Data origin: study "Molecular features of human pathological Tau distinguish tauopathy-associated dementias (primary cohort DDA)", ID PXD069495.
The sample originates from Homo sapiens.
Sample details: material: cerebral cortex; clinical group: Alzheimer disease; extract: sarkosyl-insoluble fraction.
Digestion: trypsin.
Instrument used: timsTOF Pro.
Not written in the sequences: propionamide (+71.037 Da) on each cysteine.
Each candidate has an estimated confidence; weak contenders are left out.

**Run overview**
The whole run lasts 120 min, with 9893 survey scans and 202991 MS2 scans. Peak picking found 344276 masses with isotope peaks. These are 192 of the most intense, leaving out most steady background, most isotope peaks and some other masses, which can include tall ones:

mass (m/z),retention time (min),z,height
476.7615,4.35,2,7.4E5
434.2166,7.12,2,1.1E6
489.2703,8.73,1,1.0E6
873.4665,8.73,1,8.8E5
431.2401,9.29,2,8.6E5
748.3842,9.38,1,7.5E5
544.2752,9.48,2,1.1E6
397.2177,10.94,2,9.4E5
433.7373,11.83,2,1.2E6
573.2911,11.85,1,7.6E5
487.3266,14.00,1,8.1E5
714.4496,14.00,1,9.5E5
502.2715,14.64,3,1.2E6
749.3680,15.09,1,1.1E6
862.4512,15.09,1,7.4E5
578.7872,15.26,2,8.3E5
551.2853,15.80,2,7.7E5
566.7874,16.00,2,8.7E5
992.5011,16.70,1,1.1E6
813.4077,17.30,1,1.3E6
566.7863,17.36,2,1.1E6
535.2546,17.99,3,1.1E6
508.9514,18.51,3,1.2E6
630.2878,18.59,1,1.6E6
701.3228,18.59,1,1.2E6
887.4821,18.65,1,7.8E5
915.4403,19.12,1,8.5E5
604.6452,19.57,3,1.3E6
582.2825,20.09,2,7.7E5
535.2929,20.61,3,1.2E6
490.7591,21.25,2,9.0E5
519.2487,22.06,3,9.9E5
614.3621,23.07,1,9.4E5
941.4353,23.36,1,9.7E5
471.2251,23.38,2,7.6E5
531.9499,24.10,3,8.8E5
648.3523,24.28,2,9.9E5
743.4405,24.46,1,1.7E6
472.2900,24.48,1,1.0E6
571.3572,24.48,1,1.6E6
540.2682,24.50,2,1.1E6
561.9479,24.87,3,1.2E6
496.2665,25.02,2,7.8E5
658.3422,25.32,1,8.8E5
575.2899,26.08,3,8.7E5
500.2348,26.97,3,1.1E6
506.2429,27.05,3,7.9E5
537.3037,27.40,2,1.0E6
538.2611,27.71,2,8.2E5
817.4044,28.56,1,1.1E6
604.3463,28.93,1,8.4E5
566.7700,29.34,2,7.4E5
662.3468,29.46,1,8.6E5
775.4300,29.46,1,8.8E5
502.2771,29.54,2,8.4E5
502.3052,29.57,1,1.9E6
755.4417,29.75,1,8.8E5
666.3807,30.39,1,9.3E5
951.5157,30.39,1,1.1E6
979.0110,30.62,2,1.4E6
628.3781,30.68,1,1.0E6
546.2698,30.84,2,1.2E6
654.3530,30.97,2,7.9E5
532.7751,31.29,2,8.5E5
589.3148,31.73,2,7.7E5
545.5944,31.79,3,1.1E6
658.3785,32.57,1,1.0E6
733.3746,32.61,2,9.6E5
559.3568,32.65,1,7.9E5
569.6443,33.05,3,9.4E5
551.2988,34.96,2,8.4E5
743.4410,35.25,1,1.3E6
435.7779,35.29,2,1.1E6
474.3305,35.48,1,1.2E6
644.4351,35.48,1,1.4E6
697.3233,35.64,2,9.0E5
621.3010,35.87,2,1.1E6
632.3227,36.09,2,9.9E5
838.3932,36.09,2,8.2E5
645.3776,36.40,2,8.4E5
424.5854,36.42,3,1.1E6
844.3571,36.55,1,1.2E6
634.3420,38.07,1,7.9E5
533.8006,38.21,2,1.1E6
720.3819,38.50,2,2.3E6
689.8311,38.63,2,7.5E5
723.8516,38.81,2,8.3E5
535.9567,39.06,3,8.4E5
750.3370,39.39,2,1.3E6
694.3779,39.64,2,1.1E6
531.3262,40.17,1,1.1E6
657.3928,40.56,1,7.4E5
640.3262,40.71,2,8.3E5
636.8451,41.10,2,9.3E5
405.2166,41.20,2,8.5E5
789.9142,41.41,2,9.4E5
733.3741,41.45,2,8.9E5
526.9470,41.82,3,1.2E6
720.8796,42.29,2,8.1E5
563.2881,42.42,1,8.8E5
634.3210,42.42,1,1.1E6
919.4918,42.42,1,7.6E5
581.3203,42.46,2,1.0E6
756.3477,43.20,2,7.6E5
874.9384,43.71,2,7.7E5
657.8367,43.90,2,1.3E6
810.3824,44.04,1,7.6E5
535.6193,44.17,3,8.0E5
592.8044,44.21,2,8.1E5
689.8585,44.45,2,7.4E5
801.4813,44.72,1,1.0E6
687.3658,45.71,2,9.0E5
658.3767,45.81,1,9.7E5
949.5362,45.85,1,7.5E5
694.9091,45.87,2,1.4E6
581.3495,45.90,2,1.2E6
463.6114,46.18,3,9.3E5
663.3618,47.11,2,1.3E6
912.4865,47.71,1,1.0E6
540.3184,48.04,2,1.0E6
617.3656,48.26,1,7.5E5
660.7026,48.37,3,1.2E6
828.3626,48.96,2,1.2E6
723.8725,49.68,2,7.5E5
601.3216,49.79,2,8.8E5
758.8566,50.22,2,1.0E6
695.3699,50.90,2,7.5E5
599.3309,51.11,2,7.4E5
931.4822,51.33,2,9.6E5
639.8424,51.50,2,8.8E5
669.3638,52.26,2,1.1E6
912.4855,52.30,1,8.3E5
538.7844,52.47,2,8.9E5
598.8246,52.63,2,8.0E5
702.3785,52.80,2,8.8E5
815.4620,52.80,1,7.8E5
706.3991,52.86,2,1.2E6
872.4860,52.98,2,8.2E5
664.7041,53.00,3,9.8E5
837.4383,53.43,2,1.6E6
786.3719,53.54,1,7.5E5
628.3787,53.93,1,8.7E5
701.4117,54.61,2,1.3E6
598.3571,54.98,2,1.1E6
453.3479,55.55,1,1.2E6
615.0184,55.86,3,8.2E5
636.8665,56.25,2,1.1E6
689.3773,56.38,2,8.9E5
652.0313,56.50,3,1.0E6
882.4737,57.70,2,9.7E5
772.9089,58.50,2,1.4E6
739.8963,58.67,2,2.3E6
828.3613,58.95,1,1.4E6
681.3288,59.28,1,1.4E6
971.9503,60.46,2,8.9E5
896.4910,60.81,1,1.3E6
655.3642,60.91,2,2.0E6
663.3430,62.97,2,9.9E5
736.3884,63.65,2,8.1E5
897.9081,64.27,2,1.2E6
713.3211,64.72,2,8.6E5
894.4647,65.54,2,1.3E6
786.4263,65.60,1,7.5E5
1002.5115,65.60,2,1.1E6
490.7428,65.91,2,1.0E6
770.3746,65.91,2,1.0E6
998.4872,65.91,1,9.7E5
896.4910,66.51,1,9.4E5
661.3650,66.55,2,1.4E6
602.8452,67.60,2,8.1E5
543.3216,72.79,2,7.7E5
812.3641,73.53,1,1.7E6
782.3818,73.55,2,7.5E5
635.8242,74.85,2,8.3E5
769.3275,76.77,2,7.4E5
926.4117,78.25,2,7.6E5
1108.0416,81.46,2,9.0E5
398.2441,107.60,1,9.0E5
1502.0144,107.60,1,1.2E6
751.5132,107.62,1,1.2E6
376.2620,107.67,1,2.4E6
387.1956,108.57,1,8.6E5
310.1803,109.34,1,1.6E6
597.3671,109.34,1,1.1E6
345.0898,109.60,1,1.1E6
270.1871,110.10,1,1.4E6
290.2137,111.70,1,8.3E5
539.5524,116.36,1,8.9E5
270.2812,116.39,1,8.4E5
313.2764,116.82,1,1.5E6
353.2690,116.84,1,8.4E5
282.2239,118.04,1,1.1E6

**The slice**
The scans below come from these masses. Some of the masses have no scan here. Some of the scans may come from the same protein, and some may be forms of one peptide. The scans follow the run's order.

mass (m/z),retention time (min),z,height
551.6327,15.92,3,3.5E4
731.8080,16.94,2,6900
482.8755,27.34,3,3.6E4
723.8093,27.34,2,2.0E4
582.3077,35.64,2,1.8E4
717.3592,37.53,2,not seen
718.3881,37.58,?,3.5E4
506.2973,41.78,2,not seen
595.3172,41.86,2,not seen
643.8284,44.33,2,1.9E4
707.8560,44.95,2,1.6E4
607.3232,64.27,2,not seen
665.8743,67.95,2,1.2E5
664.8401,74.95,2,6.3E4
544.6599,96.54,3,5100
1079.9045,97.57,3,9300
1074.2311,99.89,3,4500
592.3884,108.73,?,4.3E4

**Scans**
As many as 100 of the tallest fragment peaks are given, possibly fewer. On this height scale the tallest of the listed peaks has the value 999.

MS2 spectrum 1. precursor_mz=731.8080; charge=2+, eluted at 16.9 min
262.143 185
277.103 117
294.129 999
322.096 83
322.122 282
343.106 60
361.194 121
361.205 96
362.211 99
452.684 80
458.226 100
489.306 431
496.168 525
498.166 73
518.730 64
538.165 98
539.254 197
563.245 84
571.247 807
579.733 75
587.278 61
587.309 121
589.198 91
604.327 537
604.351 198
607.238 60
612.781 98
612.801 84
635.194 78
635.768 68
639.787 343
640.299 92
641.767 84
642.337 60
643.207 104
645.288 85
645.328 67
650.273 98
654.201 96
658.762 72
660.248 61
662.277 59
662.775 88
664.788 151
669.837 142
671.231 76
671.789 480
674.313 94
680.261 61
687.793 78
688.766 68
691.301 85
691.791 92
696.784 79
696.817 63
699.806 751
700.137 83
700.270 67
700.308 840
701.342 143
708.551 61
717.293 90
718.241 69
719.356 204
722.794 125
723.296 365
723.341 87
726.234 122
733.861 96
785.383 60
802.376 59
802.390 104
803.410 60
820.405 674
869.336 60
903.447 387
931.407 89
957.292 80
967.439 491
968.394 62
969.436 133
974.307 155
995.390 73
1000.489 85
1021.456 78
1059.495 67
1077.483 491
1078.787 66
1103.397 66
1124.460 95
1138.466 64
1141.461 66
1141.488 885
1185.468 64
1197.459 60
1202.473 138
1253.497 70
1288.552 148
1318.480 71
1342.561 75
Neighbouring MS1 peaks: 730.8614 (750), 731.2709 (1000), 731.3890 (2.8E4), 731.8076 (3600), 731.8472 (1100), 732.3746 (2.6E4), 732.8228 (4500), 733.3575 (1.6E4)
Peptide matches:
- CFCM(+15.99)TDDKVDK (prob. 0.99)
From: Ankyrin-2 (ANK2, Q01484) (or a close relative)
Ion assignments: y2 at 262.143, a2 at 294.129, b2 at 322.122, y3 at 361.205, internal DDKV at 458.226, y4 at 489.306, b3 at 496.168, internal CM(+15.99)TD at 538.165, y9^2+ at 571.247, y5-17 at 587.309, y5 at 604.327, y10-18^2+ at 635.768, b4 at 643.207, precursor-64^2+ at 699.806, precursor-64^2+ isotope at 700.308, y6-18 at 701.342, y6 at 719.356, precursor-18^2+ at 722.794, precursor-17^2+ at 723.296, b5-18 at 726.234, y7-18 at 802.390, y7 at 820.405, y8-64 at 903.447, y8 at 967.439, b7 at 974.307, y9-64 at 1077.483, y9-17 at 1124.460, y9 at 1141.488, y10 at 1288.552

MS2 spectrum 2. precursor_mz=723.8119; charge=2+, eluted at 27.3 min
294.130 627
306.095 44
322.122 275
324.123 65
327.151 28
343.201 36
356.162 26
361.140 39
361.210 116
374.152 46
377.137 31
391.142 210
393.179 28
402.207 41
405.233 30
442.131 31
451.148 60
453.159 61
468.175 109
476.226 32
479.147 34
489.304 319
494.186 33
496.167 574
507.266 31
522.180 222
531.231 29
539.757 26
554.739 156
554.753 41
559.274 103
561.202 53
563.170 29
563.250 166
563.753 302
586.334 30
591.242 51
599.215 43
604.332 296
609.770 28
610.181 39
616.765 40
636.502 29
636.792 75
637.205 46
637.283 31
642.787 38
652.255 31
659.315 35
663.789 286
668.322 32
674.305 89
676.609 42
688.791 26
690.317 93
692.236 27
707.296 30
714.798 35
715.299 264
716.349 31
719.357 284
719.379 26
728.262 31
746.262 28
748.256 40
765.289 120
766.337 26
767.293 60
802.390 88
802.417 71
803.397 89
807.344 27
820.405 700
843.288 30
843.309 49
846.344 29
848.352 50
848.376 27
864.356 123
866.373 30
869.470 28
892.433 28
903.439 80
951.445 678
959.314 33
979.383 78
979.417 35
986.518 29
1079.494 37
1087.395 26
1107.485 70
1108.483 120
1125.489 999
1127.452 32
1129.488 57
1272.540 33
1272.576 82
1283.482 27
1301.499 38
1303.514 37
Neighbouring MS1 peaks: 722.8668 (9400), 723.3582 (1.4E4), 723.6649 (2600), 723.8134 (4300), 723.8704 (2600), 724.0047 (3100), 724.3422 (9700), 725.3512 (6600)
Against scan 1, the neutral mass is about 15.99 Da lighter. The peaks in common include that scan's b2, b3, y3, y4, y5, y6 and y7. Moved by the same mass, divided by the ion's charge: that scan's y8 to 951.445, y9 to 1125.489, y9^2+ to 563.250, y10 to 1272.576.
Peptide matches:
- CFCMTDDKVDK (prob. 0.99)
From: Ankyrin-2 (ANK2, Q01484) (or a close relative)
Ion assignments: a2 at 294.130, internal CM at 306.095, b2 at 322.122, y3-18 at 343.201, y3 at 361.210, internal FCM at 453.159, a3 at 468.175, y8^2+ at 476.226, y4 at 489.304, b3 at 496.167, y9-17^2+ at 554.739, y9^2+ at 563.250, y5 at 604.332, y10^2+ at 636.792, precursor-18^2+ at 714.798, precursor-17^2+ at 715.299, y6 at 719.357, b5 at 728.262, y7-18 at 802.390, y7-18 isotope at 803.397, y7 at 820.405, b6 at 843.288, y8 at 951.445, y9-18 at 1107.485, y9 at 1125.489, y10 at 1272.576, b10-17 at 1283.482

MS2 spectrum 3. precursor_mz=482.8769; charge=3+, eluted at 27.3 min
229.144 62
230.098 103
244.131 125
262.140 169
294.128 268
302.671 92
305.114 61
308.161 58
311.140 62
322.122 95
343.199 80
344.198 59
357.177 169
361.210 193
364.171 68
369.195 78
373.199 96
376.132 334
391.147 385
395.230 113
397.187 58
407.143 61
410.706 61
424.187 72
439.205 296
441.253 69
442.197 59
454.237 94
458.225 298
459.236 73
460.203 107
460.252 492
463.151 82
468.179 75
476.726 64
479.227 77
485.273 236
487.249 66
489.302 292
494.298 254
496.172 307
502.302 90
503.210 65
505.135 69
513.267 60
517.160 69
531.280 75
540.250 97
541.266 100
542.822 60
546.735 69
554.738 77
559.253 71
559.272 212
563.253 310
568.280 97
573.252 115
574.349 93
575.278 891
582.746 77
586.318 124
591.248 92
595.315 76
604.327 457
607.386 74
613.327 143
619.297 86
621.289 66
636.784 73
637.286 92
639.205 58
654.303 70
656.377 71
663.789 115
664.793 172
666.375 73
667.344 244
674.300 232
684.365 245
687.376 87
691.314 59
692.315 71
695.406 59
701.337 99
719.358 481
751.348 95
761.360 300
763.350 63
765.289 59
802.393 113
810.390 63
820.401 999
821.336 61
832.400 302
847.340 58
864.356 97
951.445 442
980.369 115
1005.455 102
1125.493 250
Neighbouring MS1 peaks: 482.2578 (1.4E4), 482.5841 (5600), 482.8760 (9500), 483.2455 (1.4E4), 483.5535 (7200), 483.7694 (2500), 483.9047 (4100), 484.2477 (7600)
Same neutral mass as scan 2, at another charge and at about the same time. Recurring here: scan 2's y4, y5, y6, y7, y8, y9, y9^2+ and y10^2+.
Peptide matches:
- CFCMTDDKVDK (prob. 0.99)
From: Ankyrin-2 (ANK2, Q01484) (or a close relative)
Ion assignments: y2-18 at 244.131, y2 at 262.140, a2 at 294.128, y5^2+ at 302.671, b2 at 322.122, y3-18 at 343.199, y3 at 361.210, internal CMT at 407.143, y7^2+ at 410.706, internal DDKV at 458.225, internal TDDK at 460.203, internal MTDD at 463.151, a3 at 468.179, y4 at 489.302, b3 at 496.172, y9-17^2+ at 554.738, y9^2+ at 563.253, y5-18 at 586.318, y5 at 604.327, y10^2+ at 636.784, y10^2+ isotope at 637.286, y6-18 at 701.337, y6 at 719.358, y7-18 at 802.393, y7 at 820.401, y8 at 951.445, y9 at 1125.493

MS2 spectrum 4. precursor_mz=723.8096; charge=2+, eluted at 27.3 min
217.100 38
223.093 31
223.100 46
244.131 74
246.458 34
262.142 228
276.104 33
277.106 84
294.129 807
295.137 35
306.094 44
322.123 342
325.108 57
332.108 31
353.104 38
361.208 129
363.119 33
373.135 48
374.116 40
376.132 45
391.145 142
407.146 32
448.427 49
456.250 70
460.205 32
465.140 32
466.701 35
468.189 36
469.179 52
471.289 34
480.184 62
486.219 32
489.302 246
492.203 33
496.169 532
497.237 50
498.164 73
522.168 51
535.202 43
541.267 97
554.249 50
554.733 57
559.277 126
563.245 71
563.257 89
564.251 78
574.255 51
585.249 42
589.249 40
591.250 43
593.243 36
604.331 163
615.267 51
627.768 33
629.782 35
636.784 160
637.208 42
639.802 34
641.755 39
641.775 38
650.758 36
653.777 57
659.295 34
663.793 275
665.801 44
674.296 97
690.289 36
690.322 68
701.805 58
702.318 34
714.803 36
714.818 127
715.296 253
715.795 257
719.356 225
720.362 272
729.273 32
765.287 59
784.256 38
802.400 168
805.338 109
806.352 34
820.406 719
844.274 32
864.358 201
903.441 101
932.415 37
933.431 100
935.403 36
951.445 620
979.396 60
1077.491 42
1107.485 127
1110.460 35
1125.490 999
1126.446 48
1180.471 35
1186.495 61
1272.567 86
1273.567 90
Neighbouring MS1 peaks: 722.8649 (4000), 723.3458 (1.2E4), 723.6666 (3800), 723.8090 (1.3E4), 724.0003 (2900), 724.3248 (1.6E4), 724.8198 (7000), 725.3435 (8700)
The same neutral mass as scan 3, in a different charge state and at about the same time. Shared peaks include scan 3's y4, y5, y6, y7, y8, y9, y9^2+ and y10^2+.
Peptide matches:
- CFCMTDDKVDK (prob. 0.99)
From: Ankyrin-2 (ANK2, Q01484) (or a close relative)
Ion assignments: y2-18 at 244.131, y2 at 262.142, a2 at 294.129, internal CM at 306.094, b2 at 322.123, internal TDD at 332.108, y3 at 361.208, internal TDDK at 460.205, y4-18 at 471.289, y4 at 489.302, b3 at 496.169, internal CMTD at 522.168, b8-17^2+ at 535.202, y9-18^2+ at 554.249, y9-17^2+ at 554.733, y9^2+ at 563.245, b9^2+ at 593.243, y5 at 604.331, y10^2+ at 636.784, b10-18^2+ at 641.755, b10^2+ at 650.758, precursor-18^2+ at 714.803, precursor-17^2+ at 715.296, precursor-17^2+ isotope at 715.795, y6 at 719.356, y7-18 at 802.400, y7 at 820.406, y8-18 at 933.431, y8 at 951.445, y9-18 at 1107.485, y9 at 1125.490, y10 at 1272.567, y10 isotope at 1273.567

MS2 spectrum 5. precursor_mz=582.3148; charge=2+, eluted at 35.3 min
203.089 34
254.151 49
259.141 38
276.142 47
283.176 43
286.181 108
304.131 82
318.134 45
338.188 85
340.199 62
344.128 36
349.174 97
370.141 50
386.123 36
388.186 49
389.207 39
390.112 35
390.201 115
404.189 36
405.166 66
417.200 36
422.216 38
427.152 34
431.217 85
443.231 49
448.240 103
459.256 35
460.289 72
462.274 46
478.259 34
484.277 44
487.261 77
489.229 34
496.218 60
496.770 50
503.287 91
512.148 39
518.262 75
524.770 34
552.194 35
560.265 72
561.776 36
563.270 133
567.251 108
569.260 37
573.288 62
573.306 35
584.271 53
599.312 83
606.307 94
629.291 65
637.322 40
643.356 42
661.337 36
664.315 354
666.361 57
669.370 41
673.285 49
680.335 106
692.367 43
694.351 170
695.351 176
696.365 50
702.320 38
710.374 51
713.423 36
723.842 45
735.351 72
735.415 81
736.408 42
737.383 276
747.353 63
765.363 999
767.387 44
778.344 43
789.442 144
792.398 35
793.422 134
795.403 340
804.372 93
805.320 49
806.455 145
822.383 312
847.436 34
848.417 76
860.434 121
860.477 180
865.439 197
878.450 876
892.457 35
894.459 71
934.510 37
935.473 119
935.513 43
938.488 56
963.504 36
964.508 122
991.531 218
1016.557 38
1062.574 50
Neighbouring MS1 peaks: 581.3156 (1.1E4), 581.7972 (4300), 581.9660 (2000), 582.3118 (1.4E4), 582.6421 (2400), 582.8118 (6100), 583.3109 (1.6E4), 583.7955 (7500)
Peptide matches:
- TAILTTDVSDK (prob. 0.99)
From: Ankyrin-2 (ANK2, Q01484)
Ion assignments: b3 at 286.181, y3 at 349.174, internal TTDV at 417.200, y4-17 at 431.217, y4 at 448.240, y9-18^2+ at 487.261, y5 at 563.270, precursor-18^2+ at 573.306, y6 at 664.315, y7-18 at 747.353, y7 at 765.363, y8-18 at 860.434, y8 at 878.450, y9 at 991.531, y10 at 1062.574

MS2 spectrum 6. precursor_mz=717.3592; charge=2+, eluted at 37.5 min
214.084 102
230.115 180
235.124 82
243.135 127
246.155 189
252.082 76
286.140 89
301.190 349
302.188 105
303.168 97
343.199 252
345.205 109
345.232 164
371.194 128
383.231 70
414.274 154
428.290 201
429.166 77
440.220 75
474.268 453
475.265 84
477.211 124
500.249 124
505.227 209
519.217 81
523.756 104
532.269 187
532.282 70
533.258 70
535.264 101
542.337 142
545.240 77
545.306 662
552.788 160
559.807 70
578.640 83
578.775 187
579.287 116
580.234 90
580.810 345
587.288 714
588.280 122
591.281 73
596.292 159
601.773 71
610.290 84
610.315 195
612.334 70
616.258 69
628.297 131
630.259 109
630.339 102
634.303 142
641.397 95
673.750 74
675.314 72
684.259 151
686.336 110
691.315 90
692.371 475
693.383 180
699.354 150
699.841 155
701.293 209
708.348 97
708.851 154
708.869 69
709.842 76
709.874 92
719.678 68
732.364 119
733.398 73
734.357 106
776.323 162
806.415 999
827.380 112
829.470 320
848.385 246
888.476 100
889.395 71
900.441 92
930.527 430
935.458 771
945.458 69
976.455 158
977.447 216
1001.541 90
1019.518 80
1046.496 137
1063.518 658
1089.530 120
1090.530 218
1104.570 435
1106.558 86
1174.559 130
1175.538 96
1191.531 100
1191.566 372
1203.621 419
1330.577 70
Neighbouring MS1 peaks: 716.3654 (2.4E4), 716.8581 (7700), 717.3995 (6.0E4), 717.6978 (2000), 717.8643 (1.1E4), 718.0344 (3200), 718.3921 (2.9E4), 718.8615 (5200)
Peptide matches:
- LEQQENFAEVAR (prob. 0.99)
From: Ankyrin-2 (ANK2, Q01484)
Ion assignments: b2 at 243.135, y2 at 246.155, a3 at 343.199, b3 at 371.194, y4 at 474.268, internal QENF at 519.217, y9-17^2+ at 523.756, y9^2+ at 532.269, y5 at 545.306, y10-18^2+ at 587.288, y10^2+ at 596.292, b5-18 at 610.290, b5 at 628.297, y6 at 692.371, precursor-18^2+ at 708.348, precursor-17^2+ at 708.851, y7 at 806.415, b7 at 889.395, y8 at 935.458, y9-17 at 1046.496, y9 at 1063.518, y10-17 at 1174.559, y10 at 1191.566

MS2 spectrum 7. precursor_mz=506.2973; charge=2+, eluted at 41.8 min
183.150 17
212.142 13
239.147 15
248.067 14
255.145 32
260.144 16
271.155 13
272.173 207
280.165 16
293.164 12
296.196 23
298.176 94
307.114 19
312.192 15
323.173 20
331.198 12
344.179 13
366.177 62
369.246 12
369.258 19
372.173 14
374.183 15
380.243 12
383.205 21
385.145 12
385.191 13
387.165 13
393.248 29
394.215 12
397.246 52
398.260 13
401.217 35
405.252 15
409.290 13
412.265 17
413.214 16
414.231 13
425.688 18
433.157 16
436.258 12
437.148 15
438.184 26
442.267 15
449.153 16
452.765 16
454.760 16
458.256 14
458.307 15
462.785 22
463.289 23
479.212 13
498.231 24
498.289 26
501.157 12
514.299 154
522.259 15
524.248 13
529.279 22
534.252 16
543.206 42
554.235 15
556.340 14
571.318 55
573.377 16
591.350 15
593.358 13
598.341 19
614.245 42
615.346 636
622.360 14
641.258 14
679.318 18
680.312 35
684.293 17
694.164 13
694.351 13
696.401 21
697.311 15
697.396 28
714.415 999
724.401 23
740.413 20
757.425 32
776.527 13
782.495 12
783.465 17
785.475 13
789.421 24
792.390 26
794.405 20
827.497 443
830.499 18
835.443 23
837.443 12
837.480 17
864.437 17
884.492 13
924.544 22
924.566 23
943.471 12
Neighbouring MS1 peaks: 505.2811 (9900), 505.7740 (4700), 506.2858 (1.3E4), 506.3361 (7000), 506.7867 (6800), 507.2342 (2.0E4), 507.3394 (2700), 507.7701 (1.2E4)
Peptide matches:
- SPIVTLEPR (prob. 0.99)
From: Ankyrin-2 (ANK2, Q01484)
Ion assignments: y2-17 at 255.145, y2 at 272.173, b3-18 at 280.165, b3 at 298.176, y3-18 at 383.205, b4 at 397.246, y3 at 401.217, y7-18^2+ at 405.252, y8^2+ at 462.785, y8^2+ isotope at 463.289, b5 at 498.289, y4 at 514.299, b6-18 at 593.358, y5 at 615.346, y6-18 at 696.401, y6-17 at 697.396, y6 at 714.415, b7 at 740.413, y7 at 827.497, b8 at 837.480, y8 at 924.544

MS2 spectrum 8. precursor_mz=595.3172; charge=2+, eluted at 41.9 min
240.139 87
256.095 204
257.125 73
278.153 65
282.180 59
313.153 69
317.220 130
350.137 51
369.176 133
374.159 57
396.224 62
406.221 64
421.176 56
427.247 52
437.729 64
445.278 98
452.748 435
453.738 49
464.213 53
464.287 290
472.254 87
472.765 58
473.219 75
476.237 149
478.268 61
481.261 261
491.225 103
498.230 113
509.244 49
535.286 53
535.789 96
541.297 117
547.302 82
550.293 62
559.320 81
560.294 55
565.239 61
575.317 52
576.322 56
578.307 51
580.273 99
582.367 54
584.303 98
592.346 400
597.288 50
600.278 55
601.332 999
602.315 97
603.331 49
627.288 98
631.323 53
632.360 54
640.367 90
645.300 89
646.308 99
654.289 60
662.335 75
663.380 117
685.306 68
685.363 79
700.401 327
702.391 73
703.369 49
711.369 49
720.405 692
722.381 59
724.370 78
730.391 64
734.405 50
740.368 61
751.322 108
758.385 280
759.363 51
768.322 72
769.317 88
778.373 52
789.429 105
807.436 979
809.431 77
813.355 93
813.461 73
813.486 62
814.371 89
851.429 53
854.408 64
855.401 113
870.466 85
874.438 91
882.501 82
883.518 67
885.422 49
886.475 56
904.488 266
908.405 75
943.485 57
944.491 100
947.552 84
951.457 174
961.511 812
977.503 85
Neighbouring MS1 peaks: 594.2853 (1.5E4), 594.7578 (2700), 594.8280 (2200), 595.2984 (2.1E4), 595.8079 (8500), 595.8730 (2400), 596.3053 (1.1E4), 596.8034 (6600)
Peptide matches:
- EVGPSGAQFLGK (prob. 0.99)
From: Ankyrin-2 (ANK2, Q01484)
Ion assignments: internal GAQ at 257.125, internal PSGA at 313.153, y3 at 317.220, y9^2+ at 452.748, y4 at 464.287, y10-18^2+ at 472.254, y10^2+ at 481.261, y5-17 at 575.317, b7-18 at 580.273, y5 at 592.346, y6 at 663.380, y7 at 720.405, y8-18 at 789.429, y8 at 807.436, b9-18 at 855.401, y9-18 at 886.475, y9 at 904.488, y10-17 at 944.491, y10 at 961.511

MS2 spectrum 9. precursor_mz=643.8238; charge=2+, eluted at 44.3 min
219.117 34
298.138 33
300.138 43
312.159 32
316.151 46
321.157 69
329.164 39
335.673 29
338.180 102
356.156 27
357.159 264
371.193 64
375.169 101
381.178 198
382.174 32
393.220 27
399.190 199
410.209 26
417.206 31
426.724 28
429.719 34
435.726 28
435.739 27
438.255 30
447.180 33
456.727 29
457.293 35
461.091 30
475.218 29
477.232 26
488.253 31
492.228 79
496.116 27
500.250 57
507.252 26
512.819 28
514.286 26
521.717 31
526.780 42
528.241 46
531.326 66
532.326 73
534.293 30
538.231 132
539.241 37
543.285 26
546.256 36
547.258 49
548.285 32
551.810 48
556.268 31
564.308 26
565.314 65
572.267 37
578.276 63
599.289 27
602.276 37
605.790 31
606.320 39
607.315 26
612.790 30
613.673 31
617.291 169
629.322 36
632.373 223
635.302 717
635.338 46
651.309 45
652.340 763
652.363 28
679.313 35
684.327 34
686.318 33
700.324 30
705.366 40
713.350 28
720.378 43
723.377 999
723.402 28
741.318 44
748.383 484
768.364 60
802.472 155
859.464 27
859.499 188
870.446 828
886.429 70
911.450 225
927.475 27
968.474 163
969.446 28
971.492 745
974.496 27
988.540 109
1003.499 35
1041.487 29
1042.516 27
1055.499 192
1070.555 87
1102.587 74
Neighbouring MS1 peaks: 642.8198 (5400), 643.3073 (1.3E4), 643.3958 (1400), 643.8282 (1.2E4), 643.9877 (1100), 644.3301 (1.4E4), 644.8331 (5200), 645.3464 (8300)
Peptide matches:
- ESVTFASQVYR (prob. 0.99)
From: Ankyrin-2 (ANK2, Q01484)
Ion assignments: b3-18 at 298.138, b3 at 316.151, y2-17 at 321.157, y2 at 338.180, b4-18 at 399.190, y7-18^2+ at 426.724, y7^2+ at 435.726, y9-18^2+ at 526.780, b5-18 at 546.256, y4-17 at 548.285, y4 at 565.314, b6-18 at 617.291, b6 at 635.302, y5 at 652.340, y6-18 at 705.366, y6 at 723.377, y7 at 870.446, y8 at 971.492, y9 at 1070.555

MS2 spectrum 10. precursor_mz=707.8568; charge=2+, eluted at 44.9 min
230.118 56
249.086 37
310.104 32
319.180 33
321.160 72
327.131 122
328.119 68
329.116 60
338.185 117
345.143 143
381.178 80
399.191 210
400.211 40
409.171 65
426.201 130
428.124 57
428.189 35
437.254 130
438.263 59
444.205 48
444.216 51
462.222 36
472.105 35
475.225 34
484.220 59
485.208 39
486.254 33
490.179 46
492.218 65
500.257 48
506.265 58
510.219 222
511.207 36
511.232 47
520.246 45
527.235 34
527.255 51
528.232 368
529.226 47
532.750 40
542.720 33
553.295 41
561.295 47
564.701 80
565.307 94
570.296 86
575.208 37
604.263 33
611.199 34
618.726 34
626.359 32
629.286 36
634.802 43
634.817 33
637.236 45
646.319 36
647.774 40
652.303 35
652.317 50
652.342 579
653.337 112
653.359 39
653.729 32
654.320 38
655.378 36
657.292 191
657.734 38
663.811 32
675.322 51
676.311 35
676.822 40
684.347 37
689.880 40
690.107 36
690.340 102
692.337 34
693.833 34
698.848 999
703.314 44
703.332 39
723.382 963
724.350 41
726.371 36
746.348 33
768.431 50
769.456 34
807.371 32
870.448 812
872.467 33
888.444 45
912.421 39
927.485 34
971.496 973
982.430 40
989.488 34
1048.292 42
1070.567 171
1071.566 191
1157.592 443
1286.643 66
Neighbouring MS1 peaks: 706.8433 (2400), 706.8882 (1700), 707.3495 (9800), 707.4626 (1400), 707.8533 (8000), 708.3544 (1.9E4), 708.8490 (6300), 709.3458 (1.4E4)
Compared with scan 9, this peptide measures about 128.07 Da heavier. The peaks in common include scan 9's y2, y4, y5, y6, y7, y8 and y9.
Peptide matches:
- QESVTFASQVYR (prob. 0.99)
From: Ankyrin-2 (ANK2, Q01484)
Ion assignments: y2-17 at 321.160, b3-18 at 327.131, b3-17 at 328.119, y2 at 338.185, b3 at 345.143, b4-18 at 426.201, y3 at 437.254, b4 at 444.205, y8^2+ at 486.254, b5-18 at 527.255, b5-17 at 528.232, y4 at 565.307, y10-18^2+ at 570.296, y11-18^2+ at 634.817, y5 at 652.342, b6 at 692.337, precursor-18^2+ at 698.848, y6 at 723.382, b7-17 at 746.348, y7 at 870.448, y8 at 971.496, y9 at 1070.567, y9 isotope at 1071.566, y10 at 1157.592, y11 at 1286.643

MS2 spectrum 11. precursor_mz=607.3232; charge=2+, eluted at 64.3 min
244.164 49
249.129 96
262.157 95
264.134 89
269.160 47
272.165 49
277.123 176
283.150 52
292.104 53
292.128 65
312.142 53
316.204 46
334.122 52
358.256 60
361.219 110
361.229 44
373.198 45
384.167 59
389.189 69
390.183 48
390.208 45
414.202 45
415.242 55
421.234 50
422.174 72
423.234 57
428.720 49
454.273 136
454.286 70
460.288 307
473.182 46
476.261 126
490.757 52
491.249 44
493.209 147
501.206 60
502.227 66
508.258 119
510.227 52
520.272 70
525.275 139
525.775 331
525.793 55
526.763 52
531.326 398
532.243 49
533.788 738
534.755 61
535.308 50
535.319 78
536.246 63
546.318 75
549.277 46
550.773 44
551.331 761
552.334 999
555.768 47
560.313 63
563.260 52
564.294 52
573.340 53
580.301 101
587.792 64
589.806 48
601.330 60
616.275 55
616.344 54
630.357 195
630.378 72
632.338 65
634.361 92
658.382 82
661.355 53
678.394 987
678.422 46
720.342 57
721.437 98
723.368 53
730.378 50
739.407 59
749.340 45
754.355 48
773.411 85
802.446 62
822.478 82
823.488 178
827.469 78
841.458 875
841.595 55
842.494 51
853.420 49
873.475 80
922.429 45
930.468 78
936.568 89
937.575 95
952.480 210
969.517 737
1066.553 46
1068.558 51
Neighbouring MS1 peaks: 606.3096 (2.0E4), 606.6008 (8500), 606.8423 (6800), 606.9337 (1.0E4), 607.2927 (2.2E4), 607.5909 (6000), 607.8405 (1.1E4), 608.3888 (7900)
Peptide matches:
- FPQYFAVVSR (prob. 0.99)
From: Ankyrin-2 (ANK2, Q01484) (or a close relative)
Ion assignments: y3 at 361.219, y7^2+ at 421.234, y4 at 460.288, y8-18^2+ at 476.261, a4 at 508.258, y9-17^2+ at 525.275, y5 at 531.326, y9^2+ at 533.788, b4 at 536.246, y6 at 678.394, b6 at 754.355, y7 at 841.458, b7 at 853.420, b8 at 952.480, y8 at 969.517

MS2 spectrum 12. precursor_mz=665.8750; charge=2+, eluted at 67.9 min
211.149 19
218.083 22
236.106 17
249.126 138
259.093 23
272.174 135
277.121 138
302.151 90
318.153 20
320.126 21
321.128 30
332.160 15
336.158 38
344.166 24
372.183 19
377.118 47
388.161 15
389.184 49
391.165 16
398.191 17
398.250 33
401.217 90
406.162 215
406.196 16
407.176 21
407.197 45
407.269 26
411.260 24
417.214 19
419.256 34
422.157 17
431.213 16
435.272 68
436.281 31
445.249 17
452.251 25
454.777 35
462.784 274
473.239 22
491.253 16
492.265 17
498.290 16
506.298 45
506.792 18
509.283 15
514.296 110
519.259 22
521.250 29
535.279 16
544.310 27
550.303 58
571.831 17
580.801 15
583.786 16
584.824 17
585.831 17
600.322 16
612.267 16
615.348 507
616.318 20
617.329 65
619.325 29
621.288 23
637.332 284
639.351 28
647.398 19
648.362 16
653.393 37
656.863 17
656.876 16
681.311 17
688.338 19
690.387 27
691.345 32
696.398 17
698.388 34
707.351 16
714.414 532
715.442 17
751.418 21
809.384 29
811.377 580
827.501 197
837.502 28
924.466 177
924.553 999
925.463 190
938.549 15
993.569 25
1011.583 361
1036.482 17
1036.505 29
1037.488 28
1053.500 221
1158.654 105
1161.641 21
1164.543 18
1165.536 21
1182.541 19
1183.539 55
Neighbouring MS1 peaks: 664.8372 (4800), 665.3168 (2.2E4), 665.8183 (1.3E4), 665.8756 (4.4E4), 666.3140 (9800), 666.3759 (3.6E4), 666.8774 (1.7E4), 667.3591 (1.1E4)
Relative to scan 7, this peptide measures about 319.16 Da heavier. Shared peaks include scan 7's y2, y3, y4, y5, y6, y7, y8 and y8^2+. Moved by the same mass: that scan's b3 to 617.329 (b6 here).
Peptide matches:
- ATFSPIVTLEPR (prob. 0.99)
From: Ankyrin-2 (ANK2, Q01484)
Ion assignments: internal TF at 249.126, y2 at 272.174, b3-18 at 302.151, internal FSP at 332.160, internal TFS at 336.158, b4-18 at 389.184, y3 at 401.217, b4 at 407.197, internal PIVT at 411.260, internal FSPI at 445.249, y8^2+ at 462.784, y9^2+ at 506.298, y4 at 514.296, y5 at 615.348, b6 at 617.329, internal PIVTLE at 653.393, precursor-18^2+ at 656.863, y6-18 at 696.398, b7-18 at 698.388, y6 at 714.414, y7 at 827.501, y8 at 924.553, y9-18 at 993.569, y9 at 1011.583, y10 at 1158.654

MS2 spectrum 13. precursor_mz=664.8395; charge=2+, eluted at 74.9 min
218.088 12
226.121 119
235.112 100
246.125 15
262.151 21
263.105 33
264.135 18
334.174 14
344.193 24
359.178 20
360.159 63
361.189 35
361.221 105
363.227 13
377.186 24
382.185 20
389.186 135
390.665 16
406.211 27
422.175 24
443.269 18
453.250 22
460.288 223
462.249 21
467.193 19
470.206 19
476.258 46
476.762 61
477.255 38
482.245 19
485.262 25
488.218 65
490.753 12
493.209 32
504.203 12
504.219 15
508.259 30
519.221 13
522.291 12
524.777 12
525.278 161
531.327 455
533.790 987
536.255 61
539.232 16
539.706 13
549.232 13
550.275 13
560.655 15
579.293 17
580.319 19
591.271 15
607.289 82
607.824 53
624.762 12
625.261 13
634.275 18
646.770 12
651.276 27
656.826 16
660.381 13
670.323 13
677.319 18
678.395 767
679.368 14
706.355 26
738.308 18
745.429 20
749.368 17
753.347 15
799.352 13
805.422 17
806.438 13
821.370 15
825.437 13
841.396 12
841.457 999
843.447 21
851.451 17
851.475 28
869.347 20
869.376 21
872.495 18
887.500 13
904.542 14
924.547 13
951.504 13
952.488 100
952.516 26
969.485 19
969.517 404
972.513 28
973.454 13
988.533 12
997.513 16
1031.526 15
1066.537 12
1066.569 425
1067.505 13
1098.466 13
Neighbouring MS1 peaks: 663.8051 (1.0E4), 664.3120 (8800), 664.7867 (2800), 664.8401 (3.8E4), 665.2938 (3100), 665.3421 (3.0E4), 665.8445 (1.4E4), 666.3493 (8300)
Relative to scan 11, the neutral mass is about 115.03 Da heavier. The peaks in common include scan 11's y3, y4, y5, y6, y7, y8 and y9^2+. Moved by the same mass: scan 11's b4 to 651.276 (b5 here), b6 to 869.376 (b7 here), b8 to 1067.505 (b9 here).
Peptide matches:
- DFPQYFAVVSR (prob. 0.99)
From: Ankyrin-2 (ANK2, Q01484) (or a close relative)
Ion assignments: internal PQ at 226.121, a2 at 235.112, y2 at 262.151, b2 at 263.105, y3-17 at 344.193, b3 at 360.159, y3 at 361.221, y4-17 at 443.269, y4 at 460.288, b4-18 at 470.206, y8-18^2+ at 476.258, y8^2+ at 485.262, b4 at 488.218, y9-18^2+ at 524.777, y9-17^2+ at 525.278, y5 at 531.327, y9^2+ at 533.790, internal FPQY at 536.255, internal PQYFA at 607.289, b5 at 651.276, y6-18 at 660.381, y6 at 678.395, internal PQYFAV at 706.355, y7 at 841.457, b7 at 869.376, y8-18 at 951.504, y8-17 at 952.488, y8 at 969.517, y9 at 1066.569, b9 at 1067.505

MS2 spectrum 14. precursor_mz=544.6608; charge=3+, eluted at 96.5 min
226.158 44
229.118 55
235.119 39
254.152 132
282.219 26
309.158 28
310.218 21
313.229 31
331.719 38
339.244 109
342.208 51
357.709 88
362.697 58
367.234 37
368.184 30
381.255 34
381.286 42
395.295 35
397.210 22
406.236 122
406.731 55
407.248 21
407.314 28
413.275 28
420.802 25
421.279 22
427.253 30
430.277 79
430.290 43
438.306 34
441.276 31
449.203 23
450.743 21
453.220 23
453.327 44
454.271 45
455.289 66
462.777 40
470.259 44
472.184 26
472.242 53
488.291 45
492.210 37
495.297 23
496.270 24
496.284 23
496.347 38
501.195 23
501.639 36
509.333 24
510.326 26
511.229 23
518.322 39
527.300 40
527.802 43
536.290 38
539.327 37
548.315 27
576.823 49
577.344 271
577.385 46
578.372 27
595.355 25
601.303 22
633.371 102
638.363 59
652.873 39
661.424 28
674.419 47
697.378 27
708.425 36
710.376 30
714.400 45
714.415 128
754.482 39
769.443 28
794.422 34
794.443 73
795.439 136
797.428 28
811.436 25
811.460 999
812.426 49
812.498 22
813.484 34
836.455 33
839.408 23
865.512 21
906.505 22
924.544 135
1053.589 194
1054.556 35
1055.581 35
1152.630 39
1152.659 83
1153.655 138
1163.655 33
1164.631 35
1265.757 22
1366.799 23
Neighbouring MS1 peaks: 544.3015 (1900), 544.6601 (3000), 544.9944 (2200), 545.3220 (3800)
Peptide matches:
- LGPVIVEIPHFAALR (prob. 0.99)
From: Ankyrin-2 (ANK2, Q01484)
Ion assignments: internal VE at 229.118, internal PH at 235.119, internal GPV at 254.152, y3-17 at 342.208, y6^2+ at 357.709, b4 at 367.234, y7^2+ at 406.236, y4 at 430.277, internal VIVE at 441.276, internal IVEI at 455.289, y8^2+ at 462.777, y9^2+ at 527.300, y9^2+ isotope at 527.802, y10^2+ at 576.823, y5 at 577.344, y11^2+ at 633.371, y6-17 at 697.378, b7 at 708.425, y6 at 714.400, y7-17 at 794.422, y7 at 811.460, y8 at 924.544, y9 at 1053.589, y10 at 1152.659, y11 at 1265.757

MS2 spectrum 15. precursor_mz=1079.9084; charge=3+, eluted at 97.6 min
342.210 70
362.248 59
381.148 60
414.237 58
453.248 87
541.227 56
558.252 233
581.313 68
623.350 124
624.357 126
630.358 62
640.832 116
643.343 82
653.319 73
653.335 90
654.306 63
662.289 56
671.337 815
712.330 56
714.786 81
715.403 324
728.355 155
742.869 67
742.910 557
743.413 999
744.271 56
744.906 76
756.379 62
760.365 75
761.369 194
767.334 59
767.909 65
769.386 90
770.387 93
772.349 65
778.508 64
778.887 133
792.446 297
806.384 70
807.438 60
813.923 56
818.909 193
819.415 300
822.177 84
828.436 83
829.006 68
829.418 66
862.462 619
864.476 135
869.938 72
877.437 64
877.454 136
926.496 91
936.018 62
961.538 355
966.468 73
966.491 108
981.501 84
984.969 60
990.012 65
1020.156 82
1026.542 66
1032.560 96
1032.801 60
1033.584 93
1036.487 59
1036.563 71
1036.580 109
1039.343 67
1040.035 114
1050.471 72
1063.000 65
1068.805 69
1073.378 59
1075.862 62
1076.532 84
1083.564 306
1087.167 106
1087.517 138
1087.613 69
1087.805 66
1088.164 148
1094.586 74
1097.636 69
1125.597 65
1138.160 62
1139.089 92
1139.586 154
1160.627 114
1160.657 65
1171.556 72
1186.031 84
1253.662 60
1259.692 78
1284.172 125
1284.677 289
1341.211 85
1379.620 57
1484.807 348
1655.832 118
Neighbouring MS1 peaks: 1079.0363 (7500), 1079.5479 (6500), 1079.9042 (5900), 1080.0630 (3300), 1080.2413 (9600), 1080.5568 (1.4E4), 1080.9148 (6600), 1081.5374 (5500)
Peptide matches:
- QDSNLIGPEGGVLSSTVVPQVQAVFPEGALTK (prob. 0.90)
From: Ankyrin-2 (ANK2, Q01484)
Ion assignments: internal PQVQ at 453.248, b5-17 at 541.227, b5 at 558.252, internal PQVQAV at 623.350, y12^2+ at 630.358, a6 at 643.343, b6-18 at 653.319, b6-17 at 654.306, b6 at 671.337, y7 at 715.403, b7 at 728.355, y14^2+ at 742.910, y14^2+ isotope at 743.413, y15^2+ at 792.446, y8 at 862.462, y18^2+ at 936.018, y9 at 961.538, y10 at 1032.560, b11-18 at 1050.471, y11 at 1160.627, y12 at 1259.692, y26^2+ at 1284.172, y26^2+ isotope at 1284.677, y14 at 1484.807

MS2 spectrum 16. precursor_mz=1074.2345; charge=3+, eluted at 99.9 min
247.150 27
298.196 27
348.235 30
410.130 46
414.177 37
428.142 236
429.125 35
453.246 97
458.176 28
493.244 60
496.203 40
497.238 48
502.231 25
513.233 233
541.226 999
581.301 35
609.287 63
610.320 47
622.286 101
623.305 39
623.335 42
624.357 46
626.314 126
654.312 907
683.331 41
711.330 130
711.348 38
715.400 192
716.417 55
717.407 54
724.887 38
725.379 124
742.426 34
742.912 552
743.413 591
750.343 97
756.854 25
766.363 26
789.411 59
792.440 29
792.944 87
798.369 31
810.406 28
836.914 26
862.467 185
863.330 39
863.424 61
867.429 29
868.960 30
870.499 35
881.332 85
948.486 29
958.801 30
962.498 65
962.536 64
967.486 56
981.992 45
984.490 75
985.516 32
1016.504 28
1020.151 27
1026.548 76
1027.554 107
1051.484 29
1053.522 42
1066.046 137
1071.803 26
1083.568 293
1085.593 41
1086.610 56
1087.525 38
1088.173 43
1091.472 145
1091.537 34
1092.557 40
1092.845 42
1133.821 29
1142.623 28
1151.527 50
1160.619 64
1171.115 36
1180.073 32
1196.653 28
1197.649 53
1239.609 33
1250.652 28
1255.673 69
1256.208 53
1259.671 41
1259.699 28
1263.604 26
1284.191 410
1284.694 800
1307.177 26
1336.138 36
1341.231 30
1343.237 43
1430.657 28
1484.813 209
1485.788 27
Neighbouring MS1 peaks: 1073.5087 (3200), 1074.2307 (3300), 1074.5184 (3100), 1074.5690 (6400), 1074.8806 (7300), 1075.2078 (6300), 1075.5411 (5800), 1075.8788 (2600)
Relative to scan 15, this peptide measures about 17.02 Da lighter. Recurring here: that scan's y7, y8, y11, y12, y14, y14^2+, y15^2+ and y26^2+. Moved by the same mass: that scan's b5 to 541.226, b6 to 654.312, b7 to 711.330.
Peptide matches:
- (-17.03)-QDSNLIGPEGGVLSSTVVPQVQAVFPEGALTK (prob. 0.90)
From: Ankyrin-2 (ANK2, Q01484)
Ion assignments: b4-18 at 410.130, b4 at 428.142, internal PQVQ at 453.246, a5 at 513.233, b5 at 541.226, a6 at 626.314, b6 at 654.312, a7 at 683.331, b7 at 711.330, y7 at 715.400, y14^2+ at 742.912, y14^2+ isotope at 743.413, y15^2+ at 792.440, y8 at 862.467, y20-17^2+ at 1027.554, b11 at 1051.484, y21^2+ at 1085.593, y23^2+ at 1142.623, y11 at 1160.619, y25^2+ at 1255.673, y12 at 1259.699, b13 at 1263.604, y26^2+ at 1284.191, y26^2+ isotope at 1284.694, y14 at 1484.813
Probable second peptide in the scan: MYPTDDSAPLPAGTLDQPLFEVIQEAM(+15.99)QK [z=3] - y4 at 493.244, y5 at 622.286, y6 at 750.343, y7 at 863.424, b8 at 881.332, y8 at 962.498, b10 at 1091.472, y9 at 1091.537

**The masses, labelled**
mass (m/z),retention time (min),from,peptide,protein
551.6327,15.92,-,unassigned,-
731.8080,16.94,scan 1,CFCM(+15.99)TDDKVDK,ANK2 (or a close relative)
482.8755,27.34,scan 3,CFCMTDDKVDK,ANK2 (or a close relative)
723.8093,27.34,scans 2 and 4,CFCMTDDKVDK,ANK2 (or a close relative)
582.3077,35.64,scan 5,TAILTTDVSDK,ANK2
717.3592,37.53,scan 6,LEQQENFAEVAR,ANK2
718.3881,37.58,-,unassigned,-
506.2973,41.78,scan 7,SPIVTLEPR,ANK2
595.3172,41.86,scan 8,EVGPSGAQFLGK,ANK2
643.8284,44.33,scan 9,ESVTFASQVYR,ANK2
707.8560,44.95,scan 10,QESVTFASQVYR,ANK2
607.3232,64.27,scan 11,FPQYFAVVSR,ANK2 (or a close relative)
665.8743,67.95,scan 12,ATFSPIVTLEPR,ANK2
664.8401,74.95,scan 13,DFPQYFAVVSR,ANK2 (or a close relative)
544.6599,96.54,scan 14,LGPVIVEIPHFAALR,ANK2
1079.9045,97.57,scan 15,QDSNLIGPEGGVLSSTVVPQVQAVFPEGALTK,ANK2
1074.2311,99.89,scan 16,(-17.03)-QDSNLIGPEGGVLSSTVVPQVQAVFPEGALTK,ANK2
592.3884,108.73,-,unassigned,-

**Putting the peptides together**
- Scans 1, 2, 3, 4, 5, 6, 7, 8, 9, 10, 11, 12, 13, 14, 15 and 16: 12 peptides of Ankyrin-2 (ANK2, Q01484). These scans cover residues 1032-1043, 1074-1088, 1146-1156, 1159-1190, 1214-1225, 1308-1319, 1346-1356, 1358-1369 and 1518-1528 of its 3957 residues. 3 of the peptides could also come from a close relative.